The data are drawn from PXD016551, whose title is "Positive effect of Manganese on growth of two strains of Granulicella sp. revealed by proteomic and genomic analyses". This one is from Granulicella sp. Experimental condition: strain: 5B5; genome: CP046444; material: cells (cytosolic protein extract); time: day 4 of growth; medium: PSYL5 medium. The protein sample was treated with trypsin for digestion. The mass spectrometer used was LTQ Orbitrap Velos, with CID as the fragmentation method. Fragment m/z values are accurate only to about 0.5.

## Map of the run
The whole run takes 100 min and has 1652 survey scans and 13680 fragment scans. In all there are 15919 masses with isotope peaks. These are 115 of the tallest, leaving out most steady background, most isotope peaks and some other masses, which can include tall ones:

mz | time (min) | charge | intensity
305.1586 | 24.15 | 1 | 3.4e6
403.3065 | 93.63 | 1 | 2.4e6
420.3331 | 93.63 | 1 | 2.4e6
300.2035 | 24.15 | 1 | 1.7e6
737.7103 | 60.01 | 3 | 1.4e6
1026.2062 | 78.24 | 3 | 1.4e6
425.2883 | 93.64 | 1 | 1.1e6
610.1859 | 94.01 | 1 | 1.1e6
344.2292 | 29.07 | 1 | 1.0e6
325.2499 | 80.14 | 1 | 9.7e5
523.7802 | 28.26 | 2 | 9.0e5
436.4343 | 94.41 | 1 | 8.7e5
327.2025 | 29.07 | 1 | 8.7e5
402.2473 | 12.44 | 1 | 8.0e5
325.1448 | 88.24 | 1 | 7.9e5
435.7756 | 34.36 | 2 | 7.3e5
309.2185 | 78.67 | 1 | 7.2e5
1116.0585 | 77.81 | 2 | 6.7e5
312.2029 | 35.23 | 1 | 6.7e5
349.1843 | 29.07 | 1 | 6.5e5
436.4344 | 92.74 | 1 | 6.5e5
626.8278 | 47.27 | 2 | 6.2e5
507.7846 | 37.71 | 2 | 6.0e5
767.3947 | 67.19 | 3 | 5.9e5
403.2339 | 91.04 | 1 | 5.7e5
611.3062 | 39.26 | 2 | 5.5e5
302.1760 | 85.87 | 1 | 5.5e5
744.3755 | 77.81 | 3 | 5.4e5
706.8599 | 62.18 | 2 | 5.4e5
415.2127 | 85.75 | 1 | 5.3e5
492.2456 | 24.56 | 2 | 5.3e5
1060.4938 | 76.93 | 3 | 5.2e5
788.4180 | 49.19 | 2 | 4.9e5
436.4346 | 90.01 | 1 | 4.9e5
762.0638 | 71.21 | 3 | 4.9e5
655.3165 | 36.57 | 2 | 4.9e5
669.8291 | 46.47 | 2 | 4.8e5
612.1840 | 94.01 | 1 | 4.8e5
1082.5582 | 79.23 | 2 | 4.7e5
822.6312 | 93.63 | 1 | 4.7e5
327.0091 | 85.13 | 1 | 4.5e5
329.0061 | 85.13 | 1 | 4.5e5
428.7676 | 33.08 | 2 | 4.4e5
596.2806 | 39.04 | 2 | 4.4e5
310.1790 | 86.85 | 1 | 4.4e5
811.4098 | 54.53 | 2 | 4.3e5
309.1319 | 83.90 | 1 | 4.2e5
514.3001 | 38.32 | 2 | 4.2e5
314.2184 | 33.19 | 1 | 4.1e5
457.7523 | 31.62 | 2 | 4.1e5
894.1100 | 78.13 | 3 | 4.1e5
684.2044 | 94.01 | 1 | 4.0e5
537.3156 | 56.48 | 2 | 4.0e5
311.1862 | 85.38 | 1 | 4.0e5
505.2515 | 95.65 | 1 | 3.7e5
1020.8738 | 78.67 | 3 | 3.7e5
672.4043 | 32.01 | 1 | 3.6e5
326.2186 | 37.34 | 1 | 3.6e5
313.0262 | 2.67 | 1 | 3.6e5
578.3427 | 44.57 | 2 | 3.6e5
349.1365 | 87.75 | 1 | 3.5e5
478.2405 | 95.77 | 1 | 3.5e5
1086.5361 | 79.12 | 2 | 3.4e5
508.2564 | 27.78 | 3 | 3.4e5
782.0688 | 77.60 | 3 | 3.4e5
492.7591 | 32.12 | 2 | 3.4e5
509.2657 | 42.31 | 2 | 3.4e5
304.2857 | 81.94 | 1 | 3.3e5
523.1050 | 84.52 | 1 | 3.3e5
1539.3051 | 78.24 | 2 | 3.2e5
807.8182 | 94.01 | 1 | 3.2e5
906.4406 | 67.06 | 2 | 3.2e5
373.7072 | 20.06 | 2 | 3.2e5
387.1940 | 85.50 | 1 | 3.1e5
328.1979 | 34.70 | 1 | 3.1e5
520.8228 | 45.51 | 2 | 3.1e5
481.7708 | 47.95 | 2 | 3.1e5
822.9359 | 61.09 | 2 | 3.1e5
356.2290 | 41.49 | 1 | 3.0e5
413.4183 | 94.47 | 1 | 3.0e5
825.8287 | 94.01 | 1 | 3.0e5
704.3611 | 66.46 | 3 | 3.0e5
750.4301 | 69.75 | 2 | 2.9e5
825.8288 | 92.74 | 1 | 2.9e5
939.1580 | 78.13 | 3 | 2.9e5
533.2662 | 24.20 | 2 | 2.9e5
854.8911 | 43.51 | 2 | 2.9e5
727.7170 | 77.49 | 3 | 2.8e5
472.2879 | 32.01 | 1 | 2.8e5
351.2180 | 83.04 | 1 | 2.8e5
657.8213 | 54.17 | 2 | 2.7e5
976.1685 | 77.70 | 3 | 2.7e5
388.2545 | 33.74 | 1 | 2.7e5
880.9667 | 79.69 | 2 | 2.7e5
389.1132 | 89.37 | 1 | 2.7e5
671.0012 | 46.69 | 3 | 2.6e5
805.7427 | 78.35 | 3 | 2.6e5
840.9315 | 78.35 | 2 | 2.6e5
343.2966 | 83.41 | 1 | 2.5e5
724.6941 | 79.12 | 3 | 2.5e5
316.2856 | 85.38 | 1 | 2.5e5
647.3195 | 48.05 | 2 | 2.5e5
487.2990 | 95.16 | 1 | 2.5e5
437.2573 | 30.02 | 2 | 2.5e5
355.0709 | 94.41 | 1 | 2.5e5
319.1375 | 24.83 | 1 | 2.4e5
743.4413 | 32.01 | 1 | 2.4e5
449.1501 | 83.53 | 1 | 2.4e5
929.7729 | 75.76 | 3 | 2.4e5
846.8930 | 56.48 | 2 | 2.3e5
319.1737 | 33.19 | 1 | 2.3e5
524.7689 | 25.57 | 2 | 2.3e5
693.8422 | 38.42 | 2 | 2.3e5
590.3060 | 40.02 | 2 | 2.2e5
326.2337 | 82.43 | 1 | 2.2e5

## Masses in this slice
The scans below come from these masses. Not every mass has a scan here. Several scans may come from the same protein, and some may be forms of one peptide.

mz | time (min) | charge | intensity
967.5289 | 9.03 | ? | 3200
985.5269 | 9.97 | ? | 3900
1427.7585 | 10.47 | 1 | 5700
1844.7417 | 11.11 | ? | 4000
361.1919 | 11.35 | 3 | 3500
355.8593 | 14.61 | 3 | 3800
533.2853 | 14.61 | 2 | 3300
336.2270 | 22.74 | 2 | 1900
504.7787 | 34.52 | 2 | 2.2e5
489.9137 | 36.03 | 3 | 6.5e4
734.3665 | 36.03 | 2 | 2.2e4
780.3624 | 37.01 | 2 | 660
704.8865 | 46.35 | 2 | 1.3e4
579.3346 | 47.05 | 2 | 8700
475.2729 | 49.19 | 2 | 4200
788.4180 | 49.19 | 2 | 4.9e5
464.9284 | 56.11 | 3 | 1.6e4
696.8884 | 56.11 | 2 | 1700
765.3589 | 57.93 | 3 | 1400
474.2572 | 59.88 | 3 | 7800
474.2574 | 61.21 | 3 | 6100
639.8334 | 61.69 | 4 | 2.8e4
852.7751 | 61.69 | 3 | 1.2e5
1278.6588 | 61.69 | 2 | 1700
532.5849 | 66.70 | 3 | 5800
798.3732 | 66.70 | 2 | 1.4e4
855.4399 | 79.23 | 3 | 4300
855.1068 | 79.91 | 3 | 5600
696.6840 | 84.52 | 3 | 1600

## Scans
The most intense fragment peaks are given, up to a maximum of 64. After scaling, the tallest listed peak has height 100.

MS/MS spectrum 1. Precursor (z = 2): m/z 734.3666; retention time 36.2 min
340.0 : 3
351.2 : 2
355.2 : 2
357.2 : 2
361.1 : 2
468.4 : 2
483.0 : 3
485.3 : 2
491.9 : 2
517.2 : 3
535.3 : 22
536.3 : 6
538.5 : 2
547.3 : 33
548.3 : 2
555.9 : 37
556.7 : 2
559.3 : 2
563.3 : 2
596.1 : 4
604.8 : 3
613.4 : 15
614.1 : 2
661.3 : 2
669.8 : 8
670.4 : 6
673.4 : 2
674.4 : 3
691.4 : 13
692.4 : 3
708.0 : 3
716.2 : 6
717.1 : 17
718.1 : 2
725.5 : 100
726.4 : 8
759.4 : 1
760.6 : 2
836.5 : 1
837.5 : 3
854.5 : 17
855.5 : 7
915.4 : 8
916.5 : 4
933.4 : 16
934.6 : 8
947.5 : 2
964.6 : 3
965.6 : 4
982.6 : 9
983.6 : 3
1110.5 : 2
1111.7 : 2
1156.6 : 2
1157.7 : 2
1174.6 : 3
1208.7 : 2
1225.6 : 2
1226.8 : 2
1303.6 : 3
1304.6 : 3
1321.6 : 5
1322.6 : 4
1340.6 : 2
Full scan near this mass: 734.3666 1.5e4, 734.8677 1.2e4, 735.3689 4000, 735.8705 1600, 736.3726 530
Peak assignments:
351.2	y3
535.3	y5
691.4	y6
854.5	y7
982.6	y8
555.9	y9++
1225.6	y10
613.4	y10++
669.8	y11++
933.4	b7
1174.6	b10
1321.6	b11
517.2	y5-H2O
673.4	y6-H2O
674.4	y6-NH3
836.5	y7-H2O
837.5	y7-NH3
964.6	y8-H2O
965.6	y8-NH3
759.4	b6-H2O
915.4	b7-H2O
1156.6	b10-H2O
1303.6	b11-H2O
725.5	parent-H2O++
536.3	y5 13C
692.4	y6 13C
855.5	y7 13C
934.6	b7 13C
983.6	y8 13C
1157.7	b10-H2O 13C
1226.8	y10 13C
1322.6	b11 13C
Assignment: ELDQQYRPSGFK
Assignment confidence: confident, 99%
From: DNA-directed RNA polymerase subunit beta' (rpoC, A0A4Q0T5L3, Granulicella sibirica)

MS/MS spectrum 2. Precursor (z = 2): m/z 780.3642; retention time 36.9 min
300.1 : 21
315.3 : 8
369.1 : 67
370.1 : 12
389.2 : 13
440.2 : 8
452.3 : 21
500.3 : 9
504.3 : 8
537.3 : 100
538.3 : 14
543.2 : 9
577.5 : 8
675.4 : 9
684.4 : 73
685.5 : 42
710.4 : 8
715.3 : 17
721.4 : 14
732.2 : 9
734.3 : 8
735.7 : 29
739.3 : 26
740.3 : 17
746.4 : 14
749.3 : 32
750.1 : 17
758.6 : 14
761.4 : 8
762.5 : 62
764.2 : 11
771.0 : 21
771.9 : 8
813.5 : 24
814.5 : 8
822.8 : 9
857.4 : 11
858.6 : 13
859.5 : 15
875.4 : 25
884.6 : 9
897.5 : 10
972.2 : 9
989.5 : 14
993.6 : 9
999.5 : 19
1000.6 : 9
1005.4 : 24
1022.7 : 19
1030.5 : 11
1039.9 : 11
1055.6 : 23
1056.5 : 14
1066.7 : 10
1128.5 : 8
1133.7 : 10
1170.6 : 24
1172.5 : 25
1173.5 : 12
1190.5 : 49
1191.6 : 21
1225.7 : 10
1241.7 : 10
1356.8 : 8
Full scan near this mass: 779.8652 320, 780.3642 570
Peak assignments:
369.1	y3
440.2	y4
537.3	y5
684.4	y6
813.5	y7
1055.6	y10
1170.6	y11
1241.7	y12
389.2	b4
504.3	b5
675.4	b7
746.4	b8
875.4	b9
1190.5	b12
300.1	b3-H2O
543.2	b6-H2O
857.4	b9-H2O
1005.4	b10-NH3
1172.5	b12-H2O
771.0	parent-H2O++
370.1	y3 13C
538.3	y5 13C
685.5	y6 13C
814.5	y7 13C
1056.5	y10 13C
1191.6	b12 13C
Assignment: TTDADGNAEFPAPPR via the M+1 peak
Assignment confidence: confident, 99%
From: Alpha-amylase (HDF16_004509, A0A7W8E706, Granulicella aggregans)

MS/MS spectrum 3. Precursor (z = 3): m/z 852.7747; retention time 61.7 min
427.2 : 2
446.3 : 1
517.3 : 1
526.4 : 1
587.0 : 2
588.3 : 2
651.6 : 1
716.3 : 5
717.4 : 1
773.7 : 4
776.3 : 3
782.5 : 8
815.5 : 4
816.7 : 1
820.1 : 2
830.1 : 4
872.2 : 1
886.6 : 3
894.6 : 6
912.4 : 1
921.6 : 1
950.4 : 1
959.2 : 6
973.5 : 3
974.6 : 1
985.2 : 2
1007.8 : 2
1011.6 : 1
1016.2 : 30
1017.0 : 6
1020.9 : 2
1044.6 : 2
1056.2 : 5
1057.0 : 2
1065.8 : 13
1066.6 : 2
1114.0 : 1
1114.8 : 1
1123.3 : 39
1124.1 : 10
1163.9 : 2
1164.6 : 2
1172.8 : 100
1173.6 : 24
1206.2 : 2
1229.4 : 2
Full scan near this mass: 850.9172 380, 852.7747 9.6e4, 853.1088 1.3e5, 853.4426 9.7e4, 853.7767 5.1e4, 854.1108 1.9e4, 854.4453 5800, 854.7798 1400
Peak assignments:
588.3	y6
716.3	y7
1056.2	b20++
776.3	b14-H2O++
820.1	b15-H2O++
717.4	y7 13C
Assignment: TIVEVNQEIDEDLASAIQAAGIEK
Assignment confidence: probable, 90%
From: a variant or close relative of DNA-directed RNA polymerase subunit beta' (rpoC, A0A4Q0T5L3, Granulicella sibirica)

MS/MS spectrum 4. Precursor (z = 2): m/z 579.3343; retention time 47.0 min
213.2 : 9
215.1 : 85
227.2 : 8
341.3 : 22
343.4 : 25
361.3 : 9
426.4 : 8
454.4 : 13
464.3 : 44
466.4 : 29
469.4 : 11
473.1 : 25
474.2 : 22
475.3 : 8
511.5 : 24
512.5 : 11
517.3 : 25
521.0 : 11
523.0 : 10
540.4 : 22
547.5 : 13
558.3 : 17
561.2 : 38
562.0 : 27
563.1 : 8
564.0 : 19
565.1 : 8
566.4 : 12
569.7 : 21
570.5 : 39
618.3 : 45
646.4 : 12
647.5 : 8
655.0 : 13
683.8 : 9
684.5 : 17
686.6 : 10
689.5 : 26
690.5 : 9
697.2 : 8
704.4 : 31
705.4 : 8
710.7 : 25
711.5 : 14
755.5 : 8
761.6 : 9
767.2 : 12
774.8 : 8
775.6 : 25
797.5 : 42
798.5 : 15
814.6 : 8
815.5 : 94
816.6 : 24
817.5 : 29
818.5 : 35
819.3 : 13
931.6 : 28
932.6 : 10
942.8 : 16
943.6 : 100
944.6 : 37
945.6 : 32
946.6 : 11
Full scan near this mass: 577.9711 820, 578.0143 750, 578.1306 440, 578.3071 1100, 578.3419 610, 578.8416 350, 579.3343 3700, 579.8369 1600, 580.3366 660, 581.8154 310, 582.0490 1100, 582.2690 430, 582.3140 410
Peak assignments: -
Assignment: not identified

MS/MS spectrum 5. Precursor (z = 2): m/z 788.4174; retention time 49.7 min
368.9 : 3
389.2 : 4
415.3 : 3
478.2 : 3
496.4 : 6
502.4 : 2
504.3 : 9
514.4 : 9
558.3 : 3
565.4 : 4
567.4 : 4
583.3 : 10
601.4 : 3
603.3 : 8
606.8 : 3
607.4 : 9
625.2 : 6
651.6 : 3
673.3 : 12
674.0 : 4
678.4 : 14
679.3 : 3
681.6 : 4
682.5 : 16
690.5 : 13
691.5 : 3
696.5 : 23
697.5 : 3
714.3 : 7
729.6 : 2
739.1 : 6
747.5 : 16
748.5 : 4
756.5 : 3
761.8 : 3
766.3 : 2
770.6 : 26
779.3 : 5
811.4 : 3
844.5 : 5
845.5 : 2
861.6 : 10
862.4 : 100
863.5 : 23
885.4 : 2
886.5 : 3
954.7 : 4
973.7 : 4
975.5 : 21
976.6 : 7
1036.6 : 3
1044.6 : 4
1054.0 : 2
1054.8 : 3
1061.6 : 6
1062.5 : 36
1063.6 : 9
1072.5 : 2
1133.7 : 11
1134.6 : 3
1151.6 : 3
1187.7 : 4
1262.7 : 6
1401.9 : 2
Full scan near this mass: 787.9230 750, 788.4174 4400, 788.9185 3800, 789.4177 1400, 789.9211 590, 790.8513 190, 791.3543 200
Peak assignments: -
Assignment: none found

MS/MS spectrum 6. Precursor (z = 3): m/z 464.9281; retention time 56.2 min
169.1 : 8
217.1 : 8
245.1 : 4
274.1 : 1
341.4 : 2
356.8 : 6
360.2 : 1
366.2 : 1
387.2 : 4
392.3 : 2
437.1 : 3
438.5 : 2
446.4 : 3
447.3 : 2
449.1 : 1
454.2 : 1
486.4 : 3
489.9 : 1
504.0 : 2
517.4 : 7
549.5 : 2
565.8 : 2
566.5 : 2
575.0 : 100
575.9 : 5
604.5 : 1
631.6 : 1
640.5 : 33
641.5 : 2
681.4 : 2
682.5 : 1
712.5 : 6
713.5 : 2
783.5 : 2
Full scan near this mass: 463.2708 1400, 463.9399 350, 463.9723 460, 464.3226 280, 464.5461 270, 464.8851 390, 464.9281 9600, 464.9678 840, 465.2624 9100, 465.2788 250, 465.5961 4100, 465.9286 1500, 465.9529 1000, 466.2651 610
Peak assignments:
387.2	y3
486.4	y4
712.5	y6
356.8	y6++
783.5	y7
392.3	y7++
517.4	y9++
575.0	y10++
640.5	y11++
245.1	b2
681.4	b6
565.8	y10-H2O++
217.1	a2
682.5	b6 13C
713.5	y6 13C
Assignment: LMDLHAPEVIVR
Assignment confidence: confident, 99%
From: DNA-directed RNA polymerase subunit beta' (rpoC, A0A4Q0T5L3, Granulicella sibirica)

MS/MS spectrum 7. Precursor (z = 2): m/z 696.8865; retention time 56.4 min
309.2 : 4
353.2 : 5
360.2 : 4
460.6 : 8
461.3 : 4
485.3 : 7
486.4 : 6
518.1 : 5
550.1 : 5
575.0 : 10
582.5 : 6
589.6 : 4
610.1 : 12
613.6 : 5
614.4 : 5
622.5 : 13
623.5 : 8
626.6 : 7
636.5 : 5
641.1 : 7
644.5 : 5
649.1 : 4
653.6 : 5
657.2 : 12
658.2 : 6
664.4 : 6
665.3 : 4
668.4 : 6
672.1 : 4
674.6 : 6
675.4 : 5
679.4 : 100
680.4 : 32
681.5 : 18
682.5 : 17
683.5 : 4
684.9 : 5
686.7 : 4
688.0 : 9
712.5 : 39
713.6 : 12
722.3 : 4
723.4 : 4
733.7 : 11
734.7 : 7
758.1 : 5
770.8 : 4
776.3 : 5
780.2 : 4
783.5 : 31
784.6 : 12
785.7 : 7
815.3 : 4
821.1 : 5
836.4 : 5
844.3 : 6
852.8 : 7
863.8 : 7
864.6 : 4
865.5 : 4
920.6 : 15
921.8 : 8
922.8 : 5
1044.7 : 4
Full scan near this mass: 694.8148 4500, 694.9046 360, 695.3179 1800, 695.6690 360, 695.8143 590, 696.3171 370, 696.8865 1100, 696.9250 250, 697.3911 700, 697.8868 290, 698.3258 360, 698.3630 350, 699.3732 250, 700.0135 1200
The same neutral mass as scan 6, in a different charge state and at about the same time. The peaks in common include scan 6's y4, y6, y7 and y10++.
Peak assignments:
486.4	y4
712.5	y6
783.5	y7
920.6	y8
575.0	y10++
360.2	b3
688.0	parent-H2O++
713.6	y6 13C
784.6	y7 13C
921.8	y8 13C
Assignment: LMDLHAPEVIVR
Assignment confidence: confident, 98%
From: DNA-directed RNA polymerase subunit beta' (rpoC, A0A4Q0T5L3, Granulicella sibirica)

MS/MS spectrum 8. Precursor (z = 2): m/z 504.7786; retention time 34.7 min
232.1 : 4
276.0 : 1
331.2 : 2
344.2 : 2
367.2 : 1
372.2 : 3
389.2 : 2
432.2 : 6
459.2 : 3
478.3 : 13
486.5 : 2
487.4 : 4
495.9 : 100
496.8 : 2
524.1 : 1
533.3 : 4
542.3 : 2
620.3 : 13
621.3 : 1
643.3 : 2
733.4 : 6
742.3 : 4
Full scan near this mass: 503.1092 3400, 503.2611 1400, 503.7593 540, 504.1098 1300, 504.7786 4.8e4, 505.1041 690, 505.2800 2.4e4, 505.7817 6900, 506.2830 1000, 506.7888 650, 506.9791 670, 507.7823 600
Peak assignments:
232.1	y2
331.2	y3
432.2	y4
533.3	y5
620.3	y6
733.4	y7
389.2	b3
372.2	b3-NH3
459.2	b4-NH3
495.9	parent-H2O++
621.3	y6 13C
Assignment: QFISTTVGR
Assignment confidence: confident, 98%
From: DNA-directed RNA polymerase subunit beta' (rpoC, A0A4Q0T5L3, Granulicella sibirica)

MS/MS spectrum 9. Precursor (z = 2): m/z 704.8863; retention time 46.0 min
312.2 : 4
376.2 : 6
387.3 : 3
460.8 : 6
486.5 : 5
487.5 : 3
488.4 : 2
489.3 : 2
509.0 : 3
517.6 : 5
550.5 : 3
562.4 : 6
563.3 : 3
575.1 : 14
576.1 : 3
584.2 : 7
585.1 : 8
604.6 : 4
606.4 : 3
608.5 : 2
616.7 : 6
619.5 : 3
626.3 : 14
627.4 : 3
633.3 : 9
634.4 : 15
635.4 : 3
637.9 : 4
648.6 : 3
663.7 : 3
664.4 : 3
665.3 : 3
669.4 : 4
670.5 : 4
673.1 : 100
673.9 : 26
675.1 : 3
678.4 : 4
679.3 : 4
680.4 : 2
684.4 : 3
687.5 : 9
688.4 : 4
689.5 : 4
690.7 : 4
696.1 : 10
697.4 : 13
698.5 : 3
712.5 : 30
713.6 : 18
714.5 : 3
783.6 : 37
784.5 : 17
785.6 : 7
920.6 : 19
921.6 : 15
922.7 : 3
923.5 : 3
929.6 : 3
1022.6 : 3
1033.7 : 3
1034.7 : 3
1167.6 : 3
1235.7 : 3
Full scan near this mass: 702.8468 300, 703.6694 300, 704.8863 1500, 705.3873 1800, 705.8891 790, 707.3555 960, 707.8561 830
Compared with scan 6, this peptide measures about 16.00 Da heavier. Shared peaks include scan 6's y3, y4, y6, y7 and y10++. Shifted by that mass: that scan's b6 to 697.4.
Peak assignments:
387.3	y3
486.5	y4
712.5	y6
783.6	y7
920.6	y8
460.8	y8++
1033.7	y9
575.1	y10++
376.2	b3
489.3	b4
626.3	b5
697.4	b6
923.5	b8
1022.6	b9
669.4	a6
696.1	parent-H2O++
627.4	b5 13C
698.5	b6 13C
713.6	y6 13C
784.5	y7 13C
Assignment: LM[Oxidation]DLHAPEVIVR
Assignment confidence: confident, 99%
From: DNA-directed RNA polymerase subunit beta' (rpoC, A0A4Q0T5L3, Granulicella sibirica)

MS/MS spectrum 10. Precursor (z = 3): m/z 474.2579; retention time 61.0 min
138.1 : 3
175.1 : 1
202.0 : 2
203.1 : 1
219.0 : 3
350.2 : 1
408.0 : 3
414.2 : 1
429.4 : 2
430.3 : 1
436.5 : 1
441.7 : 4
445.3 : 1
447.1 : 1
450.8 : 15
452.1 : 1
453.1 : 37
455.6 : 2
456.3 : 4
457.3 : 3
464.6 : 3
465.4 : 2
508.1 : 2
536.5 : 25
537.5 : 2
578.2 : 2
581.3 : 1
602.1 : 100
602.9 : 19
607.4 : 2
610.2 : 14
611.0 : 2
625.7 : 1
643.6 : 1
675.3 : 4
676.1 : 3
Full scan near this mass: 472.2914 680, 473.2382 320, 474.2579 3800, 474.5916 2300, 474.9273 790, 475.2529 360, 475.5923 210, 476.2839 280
Peak assignments:
408.0	y7++
508.1	y9++
536.5	y10++
602.1	y11++
675.3	y12++
450.8	y12+++
219.0	b2
Assignment: AM[Oxidation]MGAEAIKELLK
Assignment confidence: probable, 85%
Other possibilities: AMM[Oxidation]GAEAIKELLK - unlikely, 15%
Same sequence; the site is what is uncertain.
From: DNA-directed RNA polymerase subunit beta' (rpoC, A0A4Q0T5L3, Granulicella sibirica)

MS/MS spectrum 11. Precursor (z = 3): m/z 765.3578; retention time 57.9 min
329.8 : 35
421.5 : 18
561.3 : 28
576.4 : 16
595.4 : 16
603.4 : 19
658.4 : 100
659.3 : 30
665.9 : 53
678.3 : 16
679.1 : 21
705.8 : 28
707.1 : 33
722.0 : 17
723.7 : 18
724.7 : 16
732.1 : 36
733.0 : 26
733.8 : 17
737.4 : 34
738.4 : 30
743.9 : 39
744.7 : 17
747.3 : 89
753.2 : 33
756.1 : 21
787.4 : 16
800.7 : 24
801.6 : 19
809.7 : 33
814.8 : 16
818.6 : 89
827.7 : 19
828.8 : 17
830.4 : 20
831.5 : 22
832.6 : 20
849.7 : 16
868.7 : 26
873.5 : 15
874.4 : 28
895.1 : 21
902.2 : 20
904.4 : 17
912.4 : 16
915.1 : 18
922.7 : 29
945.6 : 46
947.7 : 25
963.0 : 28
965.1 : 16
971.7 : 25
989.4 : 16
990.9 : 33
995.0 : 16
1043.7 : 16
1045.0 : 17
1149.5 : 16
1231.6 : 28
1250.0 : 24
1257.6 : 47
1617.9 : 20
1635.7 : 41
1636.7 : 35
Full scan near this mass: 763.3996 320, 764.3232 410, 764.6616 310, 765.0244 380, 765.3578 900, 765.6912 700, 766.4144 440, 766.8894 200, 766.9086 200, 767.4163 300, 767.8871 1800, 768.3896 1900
Peak assignments:
561.3	y5
658.4	y6
329.8	y6++
830.4	y8
945.6	y9
787.4	b7
1635.7	b16
818.6	b16++
895.1	y18-H2O++
1231.6	b12-H2O
665.9	b13-H2O++
1636.7	b16 13C
Assignment: YPIIDGQGNFGSVDGDPPAAM[Oxidation]R via the M+1 peak
Assignment confidence: likely, 80%
From: DNA gyrase subunit A (gyrA, A0A7W7ZEH7, Granulicella aggregans), if the peptide is right

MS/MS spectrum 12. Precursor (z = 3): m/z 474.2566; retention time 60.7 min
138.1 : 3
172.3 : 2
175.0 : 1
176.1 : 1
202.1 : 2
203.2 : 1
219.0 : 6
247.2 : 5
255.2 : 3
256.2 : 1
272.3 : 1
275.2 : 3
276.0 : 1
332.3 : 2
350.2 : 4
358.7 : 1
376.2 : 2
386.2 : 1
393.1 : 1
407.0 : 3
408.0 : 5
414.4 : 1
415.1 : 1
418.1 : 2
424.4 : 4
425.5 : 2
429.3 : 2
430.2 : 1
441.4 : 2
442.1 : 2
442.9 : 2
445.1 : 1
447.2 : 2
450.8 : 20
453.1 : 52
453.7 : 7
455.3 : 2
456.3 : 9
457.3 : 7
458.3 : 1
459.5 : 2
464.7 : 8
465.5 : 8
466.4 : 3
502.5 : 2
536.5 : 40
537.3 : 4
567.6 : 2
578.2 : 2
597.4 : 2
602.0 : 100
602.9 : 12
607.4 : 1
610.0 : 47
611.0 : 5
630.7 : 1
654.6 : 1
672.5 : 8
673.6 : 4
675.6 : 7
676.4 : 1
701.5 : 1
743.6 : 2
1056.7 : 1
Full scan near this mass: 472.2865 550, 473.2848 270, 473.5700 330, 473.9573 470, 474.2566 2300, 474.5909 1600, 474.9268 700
The same precursor as scan 10 and at about the same time. The peaks in common include that scan's b2, y7++, y10++, y11++, y12++ and y12+++.
Peak assignments:
408.0	y7++
536.5	y10++
602.0	y11++
675.6	y12++
450.8	y12+++
219.0	b2
350.2	b3
407.0	b4
Assignment: AM[Oxidation]MGAEAIKELLK
Assignment confidence: likely, 75%
Other possibilities: AMM[Oxidation]GAEAIKELLK - unlikely, 25%
Same sequence; the site is what is uncertain.
From: DNA-directed RNA polymerase subunit beta' (rpoC, A0A4Q0T5L3, Granulicella sibirica)

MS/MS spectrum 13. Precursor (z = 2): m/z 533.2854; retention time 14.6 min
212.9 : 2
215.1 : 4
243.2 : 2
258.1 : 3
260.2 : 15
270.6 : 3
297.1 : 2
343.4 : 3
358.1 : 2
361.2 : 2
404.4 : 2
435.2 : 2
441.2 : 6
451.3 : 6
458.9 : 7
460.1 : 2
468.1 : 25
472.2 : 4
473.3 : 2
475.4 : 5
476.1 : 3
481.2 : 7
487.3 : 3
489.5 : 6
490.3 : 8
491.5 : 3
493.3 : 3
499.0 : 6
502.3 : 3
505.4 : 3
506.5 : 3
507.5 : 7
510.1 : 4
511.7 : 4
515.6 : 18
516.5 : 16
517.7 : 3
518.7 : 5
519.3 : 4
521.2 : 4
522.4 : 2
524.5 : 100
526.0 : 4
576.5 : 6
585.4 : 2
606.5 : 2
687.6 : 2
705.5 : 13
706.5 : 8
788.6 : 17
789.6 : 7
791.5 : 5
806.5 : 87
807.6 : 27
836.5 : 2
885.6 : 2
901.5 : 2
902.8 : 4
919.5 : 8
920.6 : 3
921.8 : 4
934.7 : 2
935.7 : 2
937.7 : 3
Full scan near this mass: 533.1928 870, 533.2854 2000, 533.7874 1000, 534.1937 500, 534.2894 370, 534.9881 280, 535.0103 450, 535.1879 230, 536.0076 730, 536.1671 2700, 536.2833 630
Peak assignments:
475.4	y4
705.5	y6
806.5	y7
468.1	y8++
260.2	b2
361.2	b3
490.3	b4
791.5	b7
919.5	b8
243.2	b2-NH3
472.2	b4-H2O
901.5	b8-H2O
524.5	parent-H2O++
491.5	b4 13C
706.5	y6 13C
807.6	y7 13C
920.6	b8 13C
Assignment: MKTETSLQK
Assignment confidence: confident, 99%
From: DNA-directed RNA polymerase subunit beta' (rpoC, A0A4Q0T5L3, Granulicella sibirica)

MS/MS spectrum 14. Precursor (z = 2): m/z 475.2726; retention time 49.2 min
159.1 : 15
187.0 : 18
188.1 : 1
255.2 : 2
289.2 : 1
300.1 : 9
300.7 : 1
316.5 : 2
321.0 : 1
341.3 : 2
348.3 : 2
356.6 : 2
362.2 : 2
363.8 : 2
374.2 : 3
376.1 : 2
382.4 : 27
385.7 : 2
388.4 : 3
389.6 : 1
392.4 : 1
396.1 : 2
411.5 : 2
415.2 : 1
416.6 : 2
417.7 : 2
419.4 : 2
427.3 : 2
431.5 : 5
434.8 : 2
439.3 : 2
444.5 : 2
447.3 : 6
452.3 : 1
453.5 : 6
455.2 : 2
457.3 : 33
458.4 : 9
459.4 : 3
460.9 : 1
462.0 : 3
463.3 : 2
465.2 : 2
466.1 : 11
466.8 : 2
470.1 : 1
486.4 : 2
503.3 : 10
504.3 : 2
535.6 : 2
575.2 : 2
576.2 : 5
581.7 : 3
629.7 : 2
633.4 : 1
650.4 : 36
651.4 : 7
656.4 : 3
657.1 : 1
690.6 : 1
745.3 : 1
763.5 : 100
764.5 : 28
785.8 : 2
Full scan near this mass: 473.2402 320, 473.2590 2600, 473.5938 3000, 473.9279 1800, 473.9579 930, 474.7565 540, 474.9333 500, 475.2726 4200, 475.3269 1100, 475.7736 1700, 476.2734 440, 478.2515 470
Peak assignments:
374.2	y3
503.3	y4
650.4	y5
763.5	y6
382.4	y6++
187.0	b2
300.1	b3
447.3	b4
576.2	b5
159.1	a2
466.1	parent-H2O++
504.3	y4 13C
651.4	y5 13C
764.5	y6 13C
Assignment: SVLFENLK
Assignment confidence: probable, 95%
From: succinate dehydrogenase (GRAN_3202, A0A4Q0SYP8, Granulicella sibirica)

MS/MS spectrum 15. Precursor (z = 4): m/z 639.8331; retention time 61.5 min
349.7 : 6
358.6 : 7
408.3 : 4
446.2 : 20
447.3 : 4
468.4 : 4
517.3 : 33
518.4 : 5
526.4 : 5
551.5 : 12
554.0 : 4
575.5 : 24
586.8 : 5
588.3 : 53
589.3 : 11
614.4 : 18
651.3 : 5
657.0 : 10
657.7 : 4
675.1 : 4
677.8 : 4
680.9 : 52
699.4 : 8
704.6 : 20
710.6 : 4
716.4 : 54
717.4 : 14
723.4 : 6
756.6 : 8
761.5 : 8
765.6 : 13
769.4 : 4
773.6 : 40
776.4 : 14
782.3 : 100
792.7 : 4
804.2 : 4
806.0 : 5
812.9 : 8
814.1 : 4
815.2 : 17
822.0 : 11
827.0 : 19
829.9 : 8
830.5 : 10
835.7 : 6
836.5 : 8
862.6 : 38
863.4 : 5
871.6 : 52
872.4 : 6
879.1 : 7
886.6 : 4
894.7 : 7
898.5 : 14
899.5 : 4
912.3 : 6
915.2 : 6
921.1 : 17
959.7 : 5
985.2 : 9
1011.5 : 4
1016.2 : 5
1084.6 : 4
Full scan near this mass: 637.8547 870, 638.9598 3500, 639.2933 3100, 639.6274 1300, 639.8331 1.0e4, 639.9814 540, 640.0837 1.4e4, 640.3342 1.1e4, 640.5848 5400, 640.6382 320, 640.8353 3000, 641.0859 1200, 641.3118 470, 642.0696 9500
Peak assignments:
446.2	y4
517.3	y5
588.3	y6
716.4	y7
921.1	b17++
985.2	b18++
1084.6	b21++
776.4	b14-H2O++
447.3	y4 13C
518.4	y5 13C
589.3	y6 13C
717.4	y7 13C
Assignment: TIVEVNQEIDEDLASAIQAAGIEK
Assignment confidence: probable, 90%
From: a variant or close relative of DNA-directed RNA polymerase subunit beta' (rpoC, A0A4Q0T5L3, Granulicella sibirica)

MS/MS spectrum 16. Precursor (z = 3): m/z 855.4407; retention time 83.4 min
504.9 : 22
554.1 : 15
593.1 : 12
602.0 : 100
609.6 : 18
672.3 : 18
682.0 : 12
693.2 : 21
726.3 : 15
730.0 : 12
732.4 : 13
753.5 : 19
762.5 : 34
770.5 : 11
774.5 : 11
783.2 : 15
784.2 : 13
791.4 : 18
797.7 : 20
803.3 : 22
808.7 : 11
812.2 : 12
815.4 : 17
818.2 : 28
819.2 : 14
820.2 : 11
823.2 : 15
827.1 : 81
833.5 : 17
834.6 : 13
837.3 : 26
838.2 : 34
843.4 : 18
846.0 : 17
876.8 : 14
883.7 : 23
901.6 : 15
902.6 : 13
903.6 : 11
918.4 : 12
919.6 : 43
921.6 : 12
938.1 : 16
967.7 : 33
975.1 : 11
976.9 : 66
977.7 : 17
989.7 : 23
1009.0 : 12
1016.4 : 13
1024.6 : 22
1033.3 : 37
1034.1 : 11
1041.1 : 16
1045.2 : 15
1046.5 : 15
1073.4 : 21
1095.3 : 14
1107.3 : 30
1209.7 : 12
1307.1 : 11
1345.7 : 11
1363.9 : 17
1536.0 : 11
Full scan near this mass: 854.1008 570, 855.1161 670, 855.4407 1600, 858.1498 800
Peak assignments:
504.9	y10++
602.0	y12++
762.5	y15++
827.1	y16++
883.7	y17++
976.9	y19++
1033.3	y20++
730.0	b13++
967.7	y19-H2O++
838.2	b15-H2O++
Assignment: FGFFLDALEYGTPPHGGIALGIDR via the M+1 peak
Assignment confidence: unlikely, 20%
Other possibilities: FGFFLDALEYGTPPHGGIALGLDR via the M+1 peak - unlikely, 20%
The sequence fits with Ile and with Leu.
From: Aspartate--tRNA(Asp/Asn) ligase (aspS, A0A7W8E4E2, Granulicella aggregans), if the peptide is right

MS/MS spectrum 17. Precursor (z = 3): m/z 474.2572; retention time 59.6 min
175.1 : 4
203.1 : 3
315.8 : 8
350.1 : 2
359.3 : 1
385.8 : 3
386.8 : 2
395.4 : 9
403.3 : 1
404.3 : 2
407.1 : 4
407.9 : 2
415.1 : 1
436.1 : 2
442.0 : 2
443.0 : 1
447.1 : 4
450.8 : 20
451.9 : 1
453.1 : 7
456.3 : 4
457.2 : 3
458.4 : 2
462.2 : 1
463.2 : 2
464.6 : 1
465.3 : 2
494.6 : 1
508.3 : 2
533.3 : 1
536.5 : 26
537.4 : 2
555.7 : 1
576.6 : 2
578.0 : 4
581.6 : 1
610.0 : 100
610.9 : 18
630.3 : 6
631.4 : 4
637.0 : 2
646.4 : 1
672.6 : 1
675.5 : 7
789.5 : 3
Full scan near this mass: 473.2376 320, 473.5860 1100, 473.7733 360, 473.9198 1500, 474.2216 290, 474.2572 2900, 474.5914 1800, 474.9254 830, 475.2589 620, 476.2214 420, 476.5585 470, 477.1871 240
Same precursor as scan 10. A modification may sit on another residue here, which would move the fragments between the two sites. Recurring here: scan 10's y10++, y12++ and y12+++.
Peak assignments:
630.3	y5
315.8	y5++
536.5	y10++
610.0	y11++
675.5	y12++
450.8	y12+++
203.1	b2
407.1	b4
175.1	a2
Assignment: AMM[Oxidation]GAEAIKELLK
Assignment confidence: confident, 98%
From: DNA-directed RNA polymerase subunit beta' (rpoC, A0A4Q0T5L3, Granulicella sibirica)

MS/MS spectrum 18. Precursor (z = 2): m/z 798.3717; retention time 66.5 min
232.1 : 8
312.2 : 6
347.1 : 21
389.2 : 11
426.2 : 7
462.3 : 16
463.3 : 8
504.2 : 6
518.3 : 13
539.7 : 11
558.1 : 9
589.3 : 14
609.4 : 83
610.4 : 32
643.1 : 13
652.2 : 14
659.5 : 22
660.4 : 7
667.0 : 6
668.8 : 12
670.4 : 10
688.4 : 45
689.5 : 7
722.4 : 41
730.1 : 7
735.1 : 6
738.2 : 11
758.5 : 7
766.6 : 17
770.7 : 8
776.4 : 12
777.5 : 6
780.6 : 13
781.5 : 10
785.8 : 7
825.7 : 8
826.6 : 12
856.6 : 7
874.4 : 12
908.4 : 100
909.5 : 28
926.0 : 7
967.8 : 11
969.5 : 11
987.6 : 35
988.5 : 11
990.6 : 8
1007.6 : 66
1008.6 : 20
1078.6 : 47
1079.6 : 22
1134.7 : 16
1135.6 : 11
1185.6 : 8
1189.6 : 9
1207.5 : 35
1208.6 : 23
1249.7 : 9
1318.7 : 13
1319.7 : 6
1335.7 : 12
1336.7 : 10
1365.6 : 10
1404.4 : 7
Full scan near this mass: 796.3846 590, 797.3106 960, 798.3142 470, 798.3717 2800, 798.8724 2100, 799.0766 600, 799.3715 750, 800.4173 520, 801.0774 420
Peak assignments:
232.1	y2
347.1	y3
462.3	y4
609.4	y5
722.4	y6
908.4	y8
1007.6	y9
504.2	y9++
1078.6	y10
1207.5	y11
1335.7	y12
389.2	b3
518.3	b4
589.3	b5
688.4	b6
874.4	b8
987.6	b9
1134.7	b10
1249.7	b11
776.4	y7-NH3
990.6	y9-NH3
1189.6	y11-H2O
1318.7	y12-NH3
659.5	y12-H2O++
670.4	b6-H2O
969.5	b9-H2O
610.4	y5 13C
689.5	b6 13C
777.5	y7-NH3 13C
909.5	y8 13C
988.5	b9 13C
1008.6	y9 13C
1079.6	y10 13C
1135.6	b10 13C
1208.6	y11 13C
1319.7	y12-NH3 13C
1336.7	y12 13C
Assignment: M[Oxidation]LQEAVDALFDN[Deamidated]GR
Assignment confidence: confident, 98%
From: DNA-directed RNA polymerase subunit beta' (rpoC, A0A4Q0T5L3, Granulicella sibirica)

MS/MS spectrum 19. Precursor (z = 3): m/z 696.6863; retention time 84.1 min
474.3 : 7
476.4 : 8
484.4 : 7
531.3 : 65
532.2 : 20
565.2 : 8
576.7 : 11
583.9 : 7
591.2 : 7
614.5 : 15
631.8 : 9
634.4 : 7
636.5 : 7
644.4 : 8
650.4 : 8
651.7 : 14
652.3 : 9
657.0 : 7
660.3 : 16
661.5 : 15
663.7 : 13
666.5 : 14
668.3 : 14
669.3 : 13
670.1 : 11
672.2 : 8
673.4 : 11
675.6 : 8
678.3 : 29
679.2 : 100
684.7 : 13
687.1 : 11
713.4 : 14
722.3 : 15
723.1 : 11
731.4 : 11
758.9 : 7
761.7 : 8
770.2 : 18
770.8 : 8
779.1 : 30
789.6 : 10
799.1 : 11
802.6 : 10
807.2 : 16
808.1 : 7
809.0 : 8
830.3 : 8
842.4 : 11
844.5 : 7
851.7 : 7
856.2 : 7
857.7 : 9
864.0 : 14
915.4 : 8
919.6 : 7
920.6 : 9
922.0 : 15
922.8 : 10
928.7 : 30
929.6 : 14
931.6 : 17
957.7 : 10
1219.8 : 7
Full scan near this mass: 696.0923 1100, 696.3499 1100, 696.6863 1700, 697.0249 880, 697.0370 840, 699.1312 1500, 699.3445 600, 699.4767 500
Peak assignments:
474.3	y4
531.3	y5
644.4	y6
731.4	y7
931.6	y9
673.4	y13++
614.5	b11++
679.2	b12++
722.3	b13++
779.1	b14++
864.0	b16++
928.7	b17++
842.4	y8-H2O
919.6	b17-H2O++
713.4	y7-H2O or b13-H2O++
532.2	y5 13C
Assignment: NYIDHVEITAAESIGIEGR via the M+1 peak
Assignment confidence: confident, 98%
From: Glucose-6-phosphate 1-dehydrogenase (zwf, A0A7W7ZGD6, Granulicella aggregans)

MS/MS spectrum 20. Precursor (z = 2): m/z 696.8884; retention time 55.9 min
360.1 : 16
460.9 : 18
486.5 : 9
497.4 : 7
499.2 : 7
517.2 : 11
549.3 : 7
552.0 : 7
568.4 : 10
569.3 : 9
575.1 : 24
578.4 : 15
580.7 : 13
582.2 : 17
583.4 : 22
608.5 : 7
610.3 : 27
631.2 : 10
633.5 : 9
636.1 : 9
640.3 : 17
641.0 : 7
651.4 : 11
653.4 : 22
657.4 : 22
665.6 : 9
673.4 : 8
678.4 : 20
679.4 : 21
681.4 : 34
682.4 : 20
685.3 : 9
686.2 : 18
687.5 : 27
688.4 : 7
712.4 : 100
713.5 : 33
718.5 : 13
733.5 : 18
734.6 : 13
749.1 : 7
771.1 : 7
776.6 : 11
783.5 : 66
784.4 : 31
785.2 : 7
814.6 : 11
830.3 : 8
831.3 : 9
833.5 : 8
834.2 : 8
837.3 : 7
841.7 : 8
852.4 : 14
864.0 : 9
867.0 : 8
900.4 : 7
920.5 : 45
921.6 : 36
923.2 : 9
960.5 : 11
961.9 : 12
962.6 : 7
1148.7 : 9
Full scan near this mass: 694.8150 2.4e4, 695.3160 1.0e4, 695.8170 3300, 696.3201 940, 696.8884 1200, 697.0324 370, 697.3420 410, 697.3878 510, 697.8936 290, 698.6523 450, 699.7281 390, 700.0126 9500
The same neutral mass as scan 6, at another charge and at about the same time. Shared peaks include that scan's b6, y6, y7 and y11++.
Peak assignments:
712.4	y6
783.5	y7
920.5	y8
460.9	y8++
1148.7	y10
640.3	y11++
360.1	b3
610.3	b5
681.4	b6
582.2	a5
713.5	y6 13C
784.4	y7 13C
Assignment: LMDLHAPEVIVR
Assignment confidence: confident, 99%
From: DNA-directed RNA polymerase subunit beta' (rpoC, A0A4Q0T5L3, Granulicella sibirica)

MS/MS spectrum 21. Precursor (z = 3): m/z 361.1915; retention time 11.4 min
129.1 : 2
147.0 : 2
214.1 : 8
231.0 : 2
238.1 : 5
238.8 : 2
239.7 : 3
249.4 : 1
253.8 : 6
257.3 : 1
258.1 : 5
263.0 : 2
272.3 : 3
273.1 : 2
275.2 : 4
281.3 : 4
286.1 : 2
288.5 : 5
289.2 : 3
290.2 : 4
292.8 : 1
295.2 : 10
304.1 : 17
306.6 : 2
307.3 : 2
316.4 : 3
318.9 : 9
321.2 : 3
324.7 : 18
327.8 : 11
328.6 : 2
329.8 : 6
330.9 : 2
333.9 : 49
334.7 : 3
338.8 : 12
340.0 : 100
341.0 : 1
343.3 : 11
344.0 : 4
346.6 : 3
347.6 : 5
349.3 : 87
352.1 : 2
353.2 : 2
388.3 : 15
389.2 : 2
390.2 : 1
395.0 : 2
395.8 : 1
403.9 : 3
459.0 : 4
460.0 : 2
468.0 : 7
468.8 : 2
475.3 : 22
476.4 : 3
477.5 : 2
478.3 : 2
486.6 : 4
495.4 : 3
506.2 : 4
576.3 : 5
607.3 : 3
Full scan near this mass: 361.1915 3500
Peak assignments:
275.2	y2
388.3	y3
475.3	y4
238.1	y4++
576.3	y5
353.2	y6++
506.2	b4
607.3	b5
304.1	b5++
347.6	b6++
295.2	b5-H2O++
338.8	b6-H2O++
349.3	a3
389.2	y3 13C
476.4	y4 13C
Assignment: M[Oxidation]KTETSLQK
Assignment confidence: confident, 98%
From: DNA-directed RNA polymerase subunit beta' (rpoC, A0A4Q0T5L3, Granulicella sibirica)

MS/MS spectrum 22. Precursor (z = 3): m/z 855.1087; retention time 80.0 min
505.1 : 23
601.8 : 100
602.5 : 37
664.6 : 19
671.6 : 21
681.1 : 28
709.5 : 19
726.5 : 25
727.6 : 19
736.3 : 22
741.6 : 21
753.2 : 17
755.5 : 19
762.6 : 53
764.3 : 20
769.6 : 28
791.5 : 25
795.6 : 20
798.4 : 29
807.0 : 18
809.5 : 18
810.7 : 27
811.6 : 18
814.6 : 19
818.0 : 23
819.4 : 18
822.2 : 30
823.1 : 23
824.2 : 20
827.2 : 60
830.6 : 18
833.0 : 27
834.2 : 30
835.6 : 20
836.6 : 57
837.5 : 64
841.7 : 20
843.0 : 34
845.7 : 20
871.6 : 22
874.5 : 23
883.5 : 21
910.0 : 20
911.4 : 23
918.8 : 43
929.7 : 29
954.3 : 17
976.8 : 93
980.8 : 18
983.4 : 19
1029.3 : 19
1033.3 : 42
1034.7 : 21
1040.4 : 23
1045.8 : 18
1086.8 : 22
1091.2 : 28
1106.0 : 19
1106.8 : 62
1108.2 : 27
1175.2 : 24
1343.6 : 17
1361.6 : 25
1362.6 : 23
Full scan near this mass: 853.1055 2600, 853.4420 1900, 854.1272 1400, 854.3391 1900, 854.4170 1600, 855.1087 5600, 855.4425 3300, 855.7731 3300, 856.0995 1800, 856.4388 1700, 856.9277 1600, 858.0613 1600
Peak assignments:
814.6	y8
871.6	y9
601.8	y12++
762.6	y15++
827.2	y16++
918.8	y18++
976.8	y19++
1033.3	y20++
1106.8	y21++
798.4	b7
911.4	b8
1040.4	b9
1361.6	b12
769.6	b14-H2O++
681.1	y14++ or b12++
883.5	y17++ or a8
1362.6	b12 13C
Assignment: FGFFLDALEYGTPPHGGIALGIDR
Assignment confidence: possible, 50%
Other possibilities: FGFFLDALEYGTPPHGGIALGLDR - possible, 50%
The sequence fits with Ile and with Leu.
From: Aspartate--tRNA(Asp/Asn) ligase (aspS, A0A7W8E4E2, Granulicella aggregans)

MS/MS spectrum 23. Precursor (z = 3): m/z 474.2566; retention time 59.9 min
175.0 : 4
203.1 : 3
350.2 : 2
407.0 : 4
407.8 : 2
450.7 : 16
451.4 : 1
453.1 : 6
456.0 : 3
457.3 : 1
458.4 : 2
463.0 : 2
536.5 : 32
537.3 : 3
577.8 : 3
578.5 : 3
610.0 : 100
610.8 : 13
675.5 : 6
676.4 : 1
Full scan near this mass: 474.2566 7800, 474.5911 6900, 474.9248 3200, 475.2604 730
The same precursor as scan 17 and at about the same time. The peaks in common include that scan's b2, y10++, y11++, y12++ and y12+++.
Peak assignments:
536.5	y10++
610.0	y11++
675.5	y12++
450.7	y12+++
203.1	b2
350.2	b3
175.0	a2
Assignment: AMM[Oxidation]GAEAIKELLK
Assignment confidence: probable, 90%
From: DNA-directed RNA polymerase subunit beta' (rpoC, A0A4Q0T5L3, Granulicella sibirica)

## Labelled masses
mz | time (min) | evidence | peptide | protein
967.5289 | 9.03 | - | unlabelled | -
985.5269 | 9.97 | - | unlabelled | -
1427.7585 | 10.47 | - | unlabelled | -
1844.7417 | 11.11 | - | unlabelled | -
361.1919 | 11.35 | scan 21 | M[Oxidation]KTETSLQK | rpoC
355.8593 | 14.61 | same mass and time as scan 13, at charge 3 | MKTETSLQK | rpoC
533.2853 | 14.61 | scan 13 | MKTETSLQK | rpoC
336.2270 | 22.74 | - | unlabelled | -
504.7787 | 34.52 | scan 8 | QFISTTVGR | rpoC
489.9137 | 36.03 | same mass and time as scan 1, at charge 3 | ELDQQYRPSGFK | rpoC
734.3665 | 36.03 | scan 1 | ELDQQYRPSGFK | rpoC
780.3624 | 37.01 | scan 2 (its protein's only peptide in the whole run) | TTDADGNAEFPAPPR via the M+1 peak | Alpha-amylase (A0A7W8E706) (rests on one peptide)
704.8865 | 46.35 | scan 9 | LM[Oxidation]DLHAPEVIVR | rpoC
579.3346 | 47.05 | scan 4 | unlabelled | -
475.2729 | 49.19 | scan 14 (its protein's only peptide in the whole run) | SVLFENLK | succinate dehydrogenase (A0A4Q0SYP8) (rests on one peptide)
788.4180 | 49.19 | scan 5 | unlabelled | -
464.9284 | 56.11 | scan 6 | LMDLHAPEVIVR | rpoC
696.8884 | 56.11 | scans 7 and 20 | LMDLHAPEVIVR | rpoC
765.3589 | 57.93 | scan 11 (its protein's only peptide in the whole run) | YPIIDGQGNFGSVDGDPPAAM[Oxidation]R via the M+1 peak (uncertain) | gyrA, if the peptide is right (rests on one peptide)
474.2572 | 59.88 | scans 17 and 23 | AMM[Oxidation]GAEAIKELLK | rpoC
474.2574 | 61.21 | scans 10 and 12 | AM[Oxidation]MGAEAIKELLK (site uncertain) | rpoC
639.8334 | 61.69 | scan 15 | TIVEVNQEIDEDLASAIQAAGIEK | a variant or close relative of rpoC
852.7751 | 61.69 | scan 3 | TIVEVNQEIDEDLASAIQAAGIEK | a variant or close relative of rpoC
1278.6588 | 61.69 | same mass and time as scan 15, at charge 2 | TIVEVNQEIDEDLASAIQAAGIEK | a variant or close relative of rpoC
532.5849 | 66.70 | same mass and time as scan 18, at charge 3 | M[Oxidation]LQEAVDALFDN[Deamidated]GR | rpoC
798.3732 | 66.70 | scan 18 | M[Oxidation]LQEAVDALFDN[Deamidated]GR | rpoC
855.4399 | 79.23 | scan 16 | FGFFLDALEYGTPPHGGIALGIDR via the M+1 peak (only a guess) | aspS, if the peptide is right
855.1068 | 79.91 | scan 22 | FGFFLDALEYGTPPHGGIALGIDR (I or L uncertain) | aspS
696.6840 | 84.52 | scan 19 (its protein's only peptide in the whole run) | NYIDHVEITAAESIGIEGR via the M+1 peak | zwf (rests on one peptide)

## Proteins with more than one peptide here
- Scans 1, 3, 6, 7, 8, 9, 10, 12, 13, 15, 17, 18, 20, 21 and 23: 7 peptides of DNA-directed RNA polymerase subunit beta' (rpoC, A0A4Q0T5L3, Granulicella sibirica) or of its close relatives.